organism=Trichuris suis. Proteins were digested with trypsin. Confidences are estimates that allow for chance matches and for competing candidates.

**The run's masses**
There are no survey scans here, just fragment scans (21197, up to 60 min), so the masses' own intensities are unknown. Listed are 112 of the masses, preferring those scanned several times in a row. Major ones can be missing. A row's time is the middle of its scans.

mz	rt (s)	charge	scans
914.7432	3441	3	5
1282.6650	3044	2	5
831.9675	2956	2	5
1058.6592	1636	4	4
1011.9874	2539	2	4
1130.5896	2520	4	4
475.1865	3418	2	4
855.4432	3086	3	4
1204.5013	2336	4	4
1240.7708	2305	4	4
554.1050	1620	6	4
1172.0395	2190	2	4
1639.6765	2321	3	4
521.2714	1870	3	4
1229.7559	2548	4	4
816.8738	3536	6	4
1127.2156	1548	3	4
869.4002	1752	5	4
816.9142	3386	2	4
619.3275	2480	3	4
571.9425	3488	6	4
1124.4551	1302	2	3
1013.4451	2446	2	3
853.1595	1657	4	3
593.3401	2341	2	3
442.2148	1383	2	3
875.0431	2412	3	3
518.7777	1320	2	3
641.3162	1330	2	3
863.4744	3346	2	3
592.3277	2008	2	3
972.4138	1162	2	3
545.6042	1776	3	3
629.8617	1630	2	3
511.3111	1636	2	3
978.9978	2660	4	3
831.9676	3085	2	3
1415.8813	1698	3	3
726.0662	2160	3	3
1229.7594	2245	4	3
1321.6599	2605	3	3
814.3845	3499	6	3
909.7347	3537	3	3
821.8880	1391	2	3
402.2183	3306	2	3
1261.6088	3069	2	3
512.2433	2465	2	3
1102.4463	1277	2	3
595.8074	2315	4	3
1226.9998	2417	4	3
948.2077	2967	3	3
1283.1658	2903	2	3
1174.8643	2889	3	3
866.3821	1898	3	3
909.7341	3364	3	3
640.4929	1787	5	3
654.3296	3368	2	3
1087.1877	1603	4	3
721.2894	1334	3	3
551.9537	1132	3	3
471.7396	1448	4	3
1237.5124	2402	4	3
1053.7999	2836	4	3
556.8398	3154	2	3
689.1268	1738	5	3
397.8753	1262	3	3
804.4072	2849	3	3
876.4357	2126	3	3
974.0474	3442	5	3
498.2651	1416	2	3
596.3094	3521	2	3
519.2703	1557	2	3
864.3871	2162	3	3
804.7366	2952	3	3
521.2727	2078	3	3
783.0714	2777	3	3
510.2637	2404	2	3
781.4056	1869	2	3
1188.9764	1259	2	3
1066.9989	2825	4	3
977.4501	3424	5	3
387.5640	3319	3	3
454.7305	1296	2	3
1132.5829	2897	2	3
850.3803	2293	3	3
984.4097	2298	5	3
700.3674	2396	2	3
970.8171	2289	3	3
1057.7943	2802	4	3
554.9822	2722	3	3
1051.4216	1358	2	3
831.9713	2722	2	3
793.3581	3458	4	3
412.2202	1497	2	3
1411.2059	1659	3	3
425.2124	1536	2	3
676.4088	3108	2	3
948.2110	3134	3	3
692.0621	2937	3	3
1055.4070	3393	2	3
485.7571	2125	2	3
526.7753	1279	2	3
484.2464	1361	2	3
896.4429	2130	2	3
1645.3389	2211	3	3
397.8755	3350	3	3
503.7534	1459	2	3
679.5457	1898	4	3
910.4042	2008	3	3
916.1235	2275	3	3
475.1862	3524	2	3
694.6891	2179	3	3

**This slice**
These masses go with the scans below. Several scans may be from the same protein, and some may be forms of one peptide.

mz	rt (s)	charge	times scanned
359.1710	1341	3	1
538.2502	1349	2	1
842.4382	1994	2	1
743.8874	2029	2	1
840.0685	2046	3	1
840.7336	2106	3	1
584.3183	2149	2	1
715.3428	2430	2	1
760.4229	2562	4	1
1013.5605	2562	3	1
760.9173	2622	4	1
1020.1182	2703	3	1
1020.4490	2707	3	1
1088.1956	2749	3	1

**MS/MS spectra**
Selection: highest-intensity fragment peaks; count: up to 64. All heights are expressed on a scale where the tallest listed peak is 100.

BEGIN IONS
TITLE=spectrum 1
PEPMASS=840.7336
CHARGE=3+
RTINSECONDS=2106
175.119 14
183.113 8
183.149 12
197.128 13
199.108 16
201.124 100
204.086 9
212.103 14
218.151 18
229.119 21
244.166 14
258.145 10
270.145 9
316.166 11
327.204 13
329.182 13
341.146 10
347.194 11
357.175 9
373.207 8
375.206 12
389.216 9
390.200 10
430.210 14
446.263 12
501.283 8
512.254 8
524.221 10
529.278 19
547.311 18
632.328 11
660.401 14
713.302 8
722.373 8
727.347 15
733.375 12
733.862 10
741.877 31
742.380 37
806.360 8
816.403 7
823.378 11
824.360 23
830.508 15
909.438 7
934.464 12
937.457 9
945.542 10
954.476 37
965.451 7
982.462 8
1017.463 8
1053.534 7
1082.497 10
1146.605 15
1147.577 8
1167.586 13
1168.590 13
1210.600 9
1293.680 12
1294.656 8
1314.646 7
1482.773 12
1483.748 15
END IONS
Marked peaks:
218.151,y2
347.194,y3
446.263,y4
547.311,y5
660.401,y6
830.508,y8
945.542,y9
1146.605,y11
1293.680,y12
816.403,y15++
909.438,y16++
1017.463,y18++
229.119,b2
357.175,b3
201.124,a2
329.182,a3
Sequence: DIQEDTWNSHFSNN[+0.9840]GILTVEAK at M+1 0.85; or none of these 0.15

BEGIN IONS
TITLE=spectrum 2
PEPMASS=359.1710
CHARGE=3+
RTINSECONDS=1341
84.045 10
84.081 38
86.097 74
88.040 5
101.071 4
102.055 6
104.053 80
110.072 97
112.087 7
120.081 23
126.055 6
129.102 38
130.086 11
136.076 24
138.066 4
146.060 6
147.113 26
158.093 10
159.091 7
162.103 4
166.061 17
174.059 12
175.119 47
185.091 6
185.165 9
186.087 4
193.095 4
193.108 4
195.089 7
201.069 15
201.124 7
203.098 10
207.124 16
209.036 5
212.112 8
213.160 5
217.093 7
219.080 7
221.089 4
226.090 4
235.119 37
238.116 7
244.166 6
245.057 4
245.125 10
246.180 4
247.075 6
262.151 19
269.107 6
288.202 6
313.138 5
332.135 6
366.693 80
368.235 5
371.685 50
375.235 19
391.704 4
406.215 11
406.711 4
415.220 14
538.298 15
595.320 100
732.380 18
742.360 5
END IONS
Marked peaks:
175.119,y1
262.151,y2
375.235,y3
538.298,y4
595.320,y5
732.380,y6
366.693,y6++
415.220,y7++
247.075,b2
158.093,y1-NH3
245.125,y2-NH3
406.215,y7-H2O++
406.711,y7-NH3++
219.080,a2
195.089,internal HG
201.124,internal IS
207.124,internal PH-CO
235.119,internal PH
86.097,L/I immonium
88.040,D immonium
104.053,M immonium
110.072,H immonium
112.087,R-NH3 immonium
136.076,Y immonium
Sequence: MDPHGYISR 0.99

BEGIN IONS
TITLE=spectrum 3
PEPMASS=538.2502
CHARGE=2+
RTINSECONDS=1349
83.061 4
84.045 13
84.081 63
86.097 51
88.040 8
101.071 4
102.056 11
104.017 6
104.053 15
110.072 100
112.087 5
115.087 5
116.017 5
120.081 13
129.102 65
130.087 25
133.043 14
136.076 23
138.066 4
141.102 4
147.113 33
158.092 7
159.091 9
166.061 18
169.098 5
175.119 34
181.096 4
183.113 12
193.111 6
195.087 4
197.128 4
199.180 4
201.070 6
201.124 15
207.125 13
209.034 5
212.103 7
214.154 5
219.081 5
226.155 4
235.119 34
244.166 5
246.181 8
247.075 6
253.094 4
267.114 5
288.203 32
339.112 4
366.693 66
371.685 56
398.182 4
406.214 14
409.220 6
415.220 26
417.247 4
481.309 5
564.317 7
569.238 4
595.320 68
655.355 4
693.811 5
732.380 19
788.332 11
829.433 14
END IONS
The same neutral mass as scan 2, at another charge and at about the same time. Shared peaks include that scan's b2, y1, y5, y6, y6++ and y7++.
Marked peaks:
175.119,y1
595.320,y5
732.380,y6
366.693,y6++
829.433,y7
415.220,y7++
247.075,b2
158.092,y1-NH3
406.214,y7-H2O++
219.081,a2
183.113,internal IS-H2O
195.087,internal HG
201.124,internal IS
207.125,internal PH-CO
235.119,internal PH
86.097,L/I immonium
88.040,D immonium
104.053,M immonium
110.072,H immonium
112.087,R-NH3 immonium
136.076,Y immonium
Sequence: MDPHGYISR 0.90

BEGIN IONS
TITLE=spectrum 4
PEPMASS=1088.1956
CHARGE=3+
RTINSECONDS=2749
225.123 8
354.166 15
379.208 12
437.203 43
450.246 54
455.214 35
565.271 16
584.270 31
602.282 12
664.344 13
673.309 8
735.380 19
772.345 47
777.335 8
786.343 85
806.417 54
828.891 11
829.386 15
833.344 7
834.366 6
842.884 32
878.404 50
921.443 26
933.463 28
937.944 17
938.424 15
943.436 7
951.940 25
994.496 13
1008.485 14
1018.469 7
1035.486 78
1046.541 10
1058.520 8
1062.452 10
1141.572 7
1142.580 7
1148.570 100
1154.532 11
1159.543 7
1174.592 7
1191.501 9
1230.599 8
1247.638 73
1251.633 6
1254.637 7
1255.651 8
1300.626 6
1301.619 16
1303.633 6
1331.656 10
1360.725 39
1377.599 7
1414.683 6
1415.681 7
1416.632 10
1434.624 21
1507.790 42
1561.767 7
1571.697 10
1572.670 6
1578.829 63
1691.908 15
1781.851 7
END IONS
Marked peaks:
933.463,y9
1046.541,y10
1174.592,y11
1303.633,y12
1781.851,y16
1300.626,y23++
829.386,y8-NH3
1561.767,y14-H2O
Sequence: ATVDEFPLC[+57.0215]VHLVSDEFEQISSEALEAAR 0.60; or none of these 0.40

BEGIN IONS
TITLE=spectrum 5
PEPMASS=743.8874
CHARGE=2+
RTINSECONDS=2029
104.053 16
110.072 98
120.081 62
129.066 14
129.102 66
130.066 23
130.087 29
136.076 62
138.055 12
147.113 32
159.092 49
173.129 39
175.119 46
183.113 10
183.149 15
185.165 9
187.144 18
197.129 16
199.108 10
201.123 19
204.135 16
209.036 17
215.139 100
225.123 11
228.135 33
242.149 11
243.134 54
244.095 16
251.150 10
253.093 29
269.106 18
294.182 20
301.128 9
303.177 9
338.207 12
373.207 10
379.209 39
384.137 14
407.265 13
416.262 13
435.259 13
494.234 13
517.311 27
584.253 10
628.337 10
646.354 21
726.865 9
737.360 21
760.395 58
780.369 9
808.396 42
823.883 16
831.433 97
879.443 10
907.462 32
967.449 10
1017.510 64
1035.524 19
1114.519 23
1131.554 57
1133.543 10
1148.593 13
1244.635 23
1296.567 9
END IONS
Marked peaks:
175.119,y1
303.177,y2
416.262,y3
517.311,y4
646.354,y5
760.395,y6
831.433,y7
1017.510,y8
1131.554,y9
1244.635,y10
243.134,b2
628.337,y5-H2O
1114.519,y9-NH3
225.123,b2-H2O
338.207,b3-H2O
215.139,a2
159.092,W immonium
Sequence: EILNWANETLQR 0.99

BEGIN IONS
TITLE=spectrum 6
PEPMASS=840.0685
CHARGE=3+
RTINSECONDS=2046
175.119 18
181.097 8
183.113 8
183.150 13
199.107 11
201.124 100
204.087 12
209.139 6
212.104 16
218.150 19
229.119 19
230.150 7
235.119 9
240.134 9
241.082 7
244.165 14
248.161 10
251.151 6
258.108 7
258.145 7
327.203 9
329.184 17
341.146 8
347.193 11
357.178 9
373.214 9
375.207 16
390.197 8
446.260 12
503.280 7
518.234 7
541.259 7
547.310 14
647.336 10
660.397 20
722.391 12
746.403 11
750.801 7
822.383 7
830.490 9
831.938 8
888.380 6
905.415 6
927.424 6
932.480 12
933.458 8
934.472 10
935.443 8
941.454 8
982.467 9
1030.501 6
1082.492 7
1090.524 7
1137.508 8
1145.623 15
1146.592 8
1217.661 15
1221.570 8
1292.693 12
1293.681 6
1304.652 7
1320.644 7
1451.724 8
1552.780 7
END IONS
Marked peaks:
218.150,y2
347.193,y3
446.260,y4
547.310,y5
660.397,y6
830.490,y8
1145.623,y11
1292.693,y12
229.119,b2
357.178,b3
888.380,b7
201.124,a2
329.184,a3
Sequence: DIQEDTWNSHFSNNGILTVEAK 0.99

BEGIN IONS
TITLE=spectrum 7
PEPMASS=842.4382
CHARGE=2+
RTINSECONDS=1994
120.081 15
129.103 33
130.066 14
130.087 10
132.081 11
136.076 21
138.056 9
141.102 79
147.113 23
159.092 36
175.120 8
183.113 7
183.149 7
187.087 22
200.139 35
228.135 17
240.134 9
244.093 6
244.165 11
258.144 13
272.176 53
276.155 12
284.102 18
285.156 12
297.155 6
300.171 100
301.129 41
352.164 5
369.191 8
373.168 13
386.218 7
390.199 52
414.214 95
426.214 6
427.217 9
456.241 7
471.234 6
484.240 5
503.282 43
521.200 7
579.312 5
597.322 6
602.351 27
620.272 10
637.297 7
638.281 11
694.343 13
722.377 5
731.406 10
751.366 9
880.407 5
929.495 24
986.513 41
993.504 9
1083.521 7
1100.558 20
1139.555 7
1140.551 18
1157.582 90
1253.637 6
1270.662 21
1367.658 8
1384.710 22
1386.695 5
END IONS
Marked peaks:
147.113,y1
276.155,y2
390.199,y3
503.282,y4
602.351,y5
929.495,y8
986.513,y9
1100.558,y10
1157.582,y11
1270.662,y12
1384.710,y13
300.171,b2
414.214,b3
129.103,y1-H2O
130.087,y1-NH3
258.144,y2-H2O
373.168,y3-NH3
456.241,y8-H2O++
1140.551,y11-NH3
1253.637,y12-NH3
272.176,a2
386.218,a3
200.139,internal NI-CO
228.135,internal NI
244.093,internal NE
285.156,internal NIG
301.129,internal WN
427.217,internal PTEV
471.234,internal WNIG
159.092,W immonium
Sequence: IWNIGNGPTEVINEK 0.99

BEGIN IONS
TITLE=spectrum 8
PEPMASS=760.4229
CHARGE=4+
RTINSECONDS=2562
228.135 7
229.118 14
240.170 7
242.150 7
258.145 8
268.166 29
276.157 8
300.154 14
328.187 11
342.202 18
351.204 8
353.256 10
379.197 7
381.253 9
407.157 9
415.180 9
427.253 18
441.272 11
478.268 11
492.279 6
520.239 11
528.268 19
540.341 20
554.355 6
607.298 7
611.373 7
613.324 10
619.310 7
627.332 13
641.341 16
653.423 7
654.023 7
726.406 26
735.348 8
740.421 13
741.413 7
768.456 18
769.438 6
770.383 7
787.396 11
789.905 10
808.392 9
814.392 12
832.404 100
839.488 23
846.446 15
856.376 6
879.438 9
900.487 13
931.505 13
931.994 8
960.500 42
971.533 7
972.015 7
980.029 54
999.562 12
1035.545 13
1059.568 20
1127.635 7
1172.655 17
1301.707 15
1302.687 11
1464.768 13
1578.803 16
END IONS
Marked peaks:
276.157,y2
607.298,y5
735.348,y7
832.404,y8
960.500,y9
1059.568,y10
1172.655,y11
1301.707,y12
1464.768,y13
1578.803,y14
789.905,y14++
846.446,y15++
931.505,y17++
980.029,y18++
427.253,b4
540.341,b5
653.423,b6
768.456,b7
839.488,b8
258.145,y2-H2O
814.392,y8-H2O
1035.545,y19-NH3++
228.135,internal IN
229.118,internal ID
242.150,internal IQ
268.166,internal PGI
300.154,internal IDA
328.187,internal VID
342.202,internal IDL
381.253,internal PGII
407.157,internal NYE
441.272,internal VIDL
520.239,internal INYE
Sequence: VVIDLIDAIQPGIINYELVKPGATTEEK 0.99

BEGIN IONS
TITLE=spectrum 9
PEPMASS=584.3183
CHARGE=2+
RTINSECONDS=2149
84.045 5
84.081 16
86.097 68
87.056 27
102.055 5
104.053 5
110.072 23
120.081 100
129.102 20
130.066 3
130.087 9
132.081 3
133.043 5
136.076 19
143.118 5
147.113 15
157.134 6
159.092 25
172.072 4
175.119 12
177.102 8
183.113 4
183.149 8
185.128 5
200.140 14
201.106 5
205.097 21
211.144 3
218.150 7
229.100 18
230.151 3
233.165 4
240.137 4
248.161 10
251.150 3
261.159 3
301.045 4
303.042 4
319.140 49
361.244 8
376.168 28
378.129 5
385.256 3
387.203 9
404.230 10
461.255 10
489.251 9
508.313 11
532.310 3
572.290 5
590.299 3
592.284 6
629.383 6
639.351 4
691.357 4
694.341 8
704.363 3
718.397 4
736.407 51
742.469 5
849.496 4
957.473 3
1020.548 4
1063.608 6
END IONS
Marked peaks:
147.113,y1
248.161,y2
361.244,y3
508.313,y4
639.351,y5
736.407,y6
849.496,y7
1020.548,y9
205.097,b2
319.140,b3
129.102,y1-H2O
130.087,y1-NH3
230.151,y2-H2O
718.397,y6-H2O
177.102,a2
172.072,internal GN
183.149,internal IP-CO
201.106,internal PM-CO
211.144,internal IP
229.100,internal PM
233.165,internal FL-CO
261.159,internal FL
376.168,internal PMF
489.251,internal IPMF
590.299,internal PMFLT
84.081,K-NH3 immonium
86.097,L/I immonium
87.056,N immonium
104.053,M immonium
120.081,F immonium
Sequence: FGNIPMFLTK 0.99
Apparently also in the isolation window: TGWAIC[+57.0215]PSHLMIPLR (3+), giving y1 175.119, y3 385.256, y5 629.383, y6 742.469, y9 1063.608

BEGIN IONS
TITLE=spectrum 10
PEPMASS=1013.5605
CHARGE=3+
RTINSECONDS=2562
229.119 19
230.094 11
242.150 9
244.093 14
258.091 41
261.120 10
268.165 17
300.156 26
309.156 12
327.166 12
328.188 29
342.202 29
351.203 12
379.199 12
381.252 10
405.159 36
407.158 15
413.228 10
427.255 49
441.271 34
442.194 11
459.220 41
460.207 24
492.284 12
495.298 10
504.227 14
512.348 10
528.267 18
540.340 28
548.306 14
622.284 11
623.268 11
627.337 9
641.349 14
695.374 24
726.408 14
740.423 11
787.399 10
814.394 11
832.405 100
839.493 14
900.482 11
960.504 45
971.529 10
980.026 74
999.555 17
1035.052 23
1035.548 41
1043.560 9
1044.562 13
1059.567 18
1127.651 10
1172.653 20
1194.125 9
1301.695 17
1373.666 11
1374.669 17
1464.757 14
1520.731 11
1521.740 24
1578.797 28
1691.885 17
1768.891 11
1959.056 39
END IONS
The same neutral mass as scan 8, at another charge and at about the same time. Shared peaks include scan 8's y8, y9, y10, y11, y12, y13, y14 and y18++.
Marked peaks:
832.405,y8
960.504,y9
1059.567,y10
1172.653,y11
1301.695,y12
1464.757,y13
1578.797,y14
1691.885,y15
1959.056,y18
980.026,y18++
427.255,b4
540.340,b5
839.493,b8
814.394,y8-H2O
1035.052,y19-H2O++
1035.548,y19-NH3++
512.348,a5
229.119,internal ID
242.150,internal IQ
268.165,internal PGI
300.156,internal IDA
327.166,internal PGAT
328.188,internal VID
342.202,internal IDL
381.252,internal PGII
407.158,internal NYE
441.271,internal VIDL
Sequence: VVIDLIDAIQPGIINYELVKPGATTEEK 0.90

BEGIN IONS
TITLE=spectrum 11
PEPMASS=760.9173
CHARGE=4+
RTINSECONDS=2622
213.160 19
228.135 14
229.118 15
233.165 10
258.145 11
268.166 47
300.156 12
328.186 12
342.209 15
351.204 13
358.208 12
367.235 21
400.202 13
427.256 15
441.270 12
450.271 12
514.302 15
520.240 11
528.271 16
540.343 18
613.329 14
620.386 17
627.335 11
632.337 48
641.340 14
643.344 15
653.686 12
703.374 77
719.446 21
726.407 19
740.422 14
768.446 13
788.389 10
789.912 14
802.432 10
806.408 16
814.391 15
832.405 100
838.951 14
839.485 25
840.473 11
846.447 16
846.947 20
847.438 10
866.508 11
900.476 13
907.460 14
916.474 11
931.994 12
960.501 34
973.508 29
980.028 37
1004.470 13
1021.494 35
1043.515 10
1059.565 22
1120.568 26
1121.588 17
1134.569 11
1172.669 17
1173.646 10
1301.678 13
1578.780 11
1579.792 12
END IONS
Marked peaks:
832.405,y8
960.501,y9
1059.565,y10
1172.669,y11
1301.678,y12
1578.780,y14
789.912,y14++
846.447,y15++
980.028,y18++
653.686,y18+++
427.256,b4
540.343,b5
768.446,b7
839.485,b8
258.145,y2-H2O
814.391,y8-H2O
268.166,internal PGI
300.156,internal IDA
328.186,internal VID
441.270,internal VIDL
520.240,internal INYE
846.947,y15++ isotope
1579.792,y14 isotope
Sequence: VVIDLIDAIQ[+0.9840]PGIINYELVKPGATTEEK at M+1 0.45; or VVIDLIDAIQPGIINYELVKPGATTEEK at M+2 0.40; or none of these 0.15

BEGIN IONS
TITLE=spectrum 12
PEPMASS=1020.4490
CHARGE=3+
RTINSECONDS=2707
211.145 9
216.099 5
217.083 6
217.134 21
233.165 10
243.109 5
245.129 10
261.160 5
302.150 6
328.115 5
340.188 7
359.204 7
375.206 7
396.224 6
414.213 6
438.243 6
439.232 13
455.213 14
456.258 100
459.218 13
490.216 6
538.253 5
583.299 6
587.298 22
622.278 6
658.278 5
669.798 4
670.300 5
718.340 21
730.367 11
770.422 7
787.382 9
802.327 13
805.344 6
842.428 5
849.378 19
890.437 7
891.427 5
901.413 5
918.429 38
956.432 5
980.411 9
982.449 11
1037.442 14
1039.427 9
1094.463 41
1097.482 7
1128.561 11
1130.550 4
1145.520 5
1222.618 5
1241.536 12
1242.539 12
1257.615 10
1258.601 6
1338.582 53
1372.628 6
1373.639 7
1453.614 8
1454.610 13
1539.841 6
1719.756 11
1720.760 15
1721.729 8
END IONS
Marked peaks:
359.204,y3
456.258,y4
587.298,y5
718.340,y6
849.378,y7
980.411,y8
1037.442,y9
1094.463,y10
1241.536,y11
1338.582,y12
669.798,y12++
1453.614,y13
261.160,b2
583.299,b5
730.367,b6
787.382,b7
918.429,b8
1128.561,b10
1257.615,b11
1372.628,b12
1719.756,b15
982.449,b17++
438.243,y4-H2O
439.232,y4-NH3
901.413,b8-NH3
233.165,a2
890.437,a8
211.145,internal PL
217.083,internal DT
217.134,internal PF-CO
245.129,internal PF
302.150,internal PFG
340.188,internal PLE
455.213,internal PLED
490.216,internal PFGGM
670.300,y12++ isotope
1242.539,y11 isotope
1373.639,b12 isotope
1454.610,y13 isotope
1720.760,b15 isotope
Sequence: LFGQHFGMPLEDTMDPFGGMMMMPPSR at M+2 0.99

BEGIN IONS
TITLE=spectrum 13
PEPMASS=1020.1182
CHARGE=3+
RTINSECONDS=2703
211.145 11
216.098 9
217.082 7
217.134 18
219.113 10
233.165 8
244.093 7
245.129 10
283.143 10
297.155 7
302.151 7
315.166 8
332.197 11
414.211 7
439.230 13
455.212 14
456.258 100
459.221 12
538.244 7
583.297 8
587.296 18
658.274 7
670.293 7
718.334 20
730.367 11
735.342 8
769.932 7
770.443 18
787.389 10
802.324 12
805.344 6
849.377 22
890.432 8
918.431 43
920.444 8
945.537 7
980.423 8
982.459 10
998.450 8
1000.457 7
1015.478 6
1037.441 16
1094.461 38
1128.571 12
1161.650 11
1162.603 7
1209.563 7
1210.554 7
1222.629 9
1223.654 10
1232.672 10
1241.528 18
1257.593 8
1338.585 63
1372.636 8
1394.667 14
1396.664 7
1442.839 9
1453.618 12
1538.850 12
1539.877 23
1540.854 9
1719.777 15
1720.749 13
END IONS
Marked peaks:
456.258,y4
587.296,y5
718.334,y6
849.377,y7
980.423,y8
1037.441,y9
1094.461,y10
1241.528,y11
1338.585,y12
1453.618,y13
583.297,b5
730.367,b6
787.389,b7
918.431,b8
1015.478,b9
1128.571,b10
1257.593,b11
1372.636,b12
1719.777,b15
245.129,y2-NH3
439.230,y4-NH3
283.143,b5-H2O++
998.450,b9-NH3
233.165,a2
890.432,a8
211.145,internal PL
217.082,internal DT
302.151,internal PFG
455.212,internal PLED
Sequence: LFGQHFGMPLEDTMDPFGGMMMMPPSR at M+1 0.99

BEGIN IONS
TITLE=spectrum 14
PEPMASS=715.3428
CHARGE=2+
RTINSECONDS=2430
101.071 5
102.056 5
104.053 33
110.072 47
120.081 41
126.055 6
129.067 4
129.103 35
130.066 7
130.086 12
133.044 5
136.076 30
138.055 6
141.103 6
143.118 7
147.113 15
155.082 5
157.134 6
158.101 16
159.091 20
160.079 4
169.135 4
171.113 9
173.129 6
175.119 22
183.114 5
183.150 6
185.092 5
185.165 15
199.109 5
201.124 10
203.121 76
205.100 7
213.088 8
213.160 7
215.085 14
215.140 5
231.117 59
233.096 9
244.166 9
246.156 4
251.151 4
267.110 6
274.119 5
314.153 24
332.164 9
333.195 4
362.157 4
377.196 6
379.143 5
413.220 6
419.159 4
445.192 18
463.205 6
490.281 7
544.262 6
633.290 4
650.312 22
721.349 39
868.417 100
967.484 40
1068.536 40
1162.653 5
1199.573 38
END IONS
Marked peaks:
175.119,y1
246.156,y2
377.196,y3
490.281,y4
650.312,y5
721.349,y6
868.417,y7
967.484,y8
1068.536,y9
1199.573,y10
231.117,b2
362.157,b3
463.205,b4
633.290,y5-NH3
445.192,b4-H2O
544.262,b5-H2O
203.121,a2
173.129,internal TV-CO
183.114,internal TV-H2O
201.124,internal TV
205.100,internal MT-CO
215.085,internal MT-H2O
233.096,internal MT
314.153,internal VMT-H2O
332.164,internal VMT
379.143,internal FAC[+57.0215]
104.053,M immonium
120.081,F immonium
133.044,C(cam) immonium
Sequence: MVMTVFAC[+57.0215]LMAR 0.99

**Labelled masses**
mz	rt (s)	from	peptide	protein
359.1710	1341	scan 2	MDPHGYISR	SHSP domain-containing protein (A0A085M4T0)
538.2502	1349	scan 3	MDPHGYISR	SHSP domain-containing protein (A0A085M4T0)
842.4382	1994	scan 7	IWNIGNGPTEVINEK	SHSP domain-containing protein (A0A085M4T0)
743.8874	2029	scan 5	EILNWANETLQR	Uncharacterized protein (A0A085NHS0)
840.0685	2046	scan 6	DIQEDTWNSHFSNNGILTVEAK	SHSP domain-containing protein (A0A085M4T0)
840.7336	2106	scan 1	DIQEDTWNSHFSNN[+0.9840]GILTVEAK at M+1	SHSP domain-containing protein (A0A085M4T0)
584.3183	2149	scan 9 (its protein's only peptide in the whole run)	FGNIPMFLTK	DUF19 domain-containing protein (A0A085LUQ5) (rests on one peptide)
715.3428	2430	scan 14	MVMTVFAC[+57.0215]LMAR	Uncharacterized protein (A0A085NHS0)
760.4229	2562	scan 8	VVIDLIDAIQPGIINYELVKPGATTEEK	Uncharacterized protein (A0A085NHS0)
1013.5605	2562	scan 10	VVIDLIDAIQPGIINYELVKPGATTEEK	Uncharacterized protein (A0A085NHS0)
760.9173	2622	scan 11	VVIDLIDAIQ[+0.9840]PGIINYELVKPGATTEEK at M+1 (uncertain)	Uncharacterized protein (A0A085NHS0)
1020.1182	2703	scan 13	LFGQHFGMPLEDTMDPFGGMMMMPPSR at M+1	SHSP domain-containing protein (A0A085M4T0)
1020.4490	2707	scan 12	LFGQHFGMPLEDTMDPFGGMMMMPPSR at M+2	SHSP domain-containing protein (A0A085M4T0)
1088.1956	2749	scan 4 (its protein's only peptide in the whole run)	ATVDEFPLC[+57.0215]VHLVSDEFEQISSEALEAAR (uncertain)	Large ribosomal subunit protein uL16 (A0A085LRN4), if the peptide is right (rests on one peptide)

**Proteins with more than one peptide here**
- Scans 1, 2, 3, 6, 7, 12 and 13: 4 peptides of SHSP domain-containing protein (M513_06939, A0A085M4T0). These scans cover residues 22-63, 99-107 and 118-139 of its 172 residues.
- Scans 5, 8, 10, 11 and 14: 3 peptides of Uncharacterized protein (M514_18819, A0A085NHS0). These scans cover residues 730-741, 761-788 and 820-831 of its 1478 residues.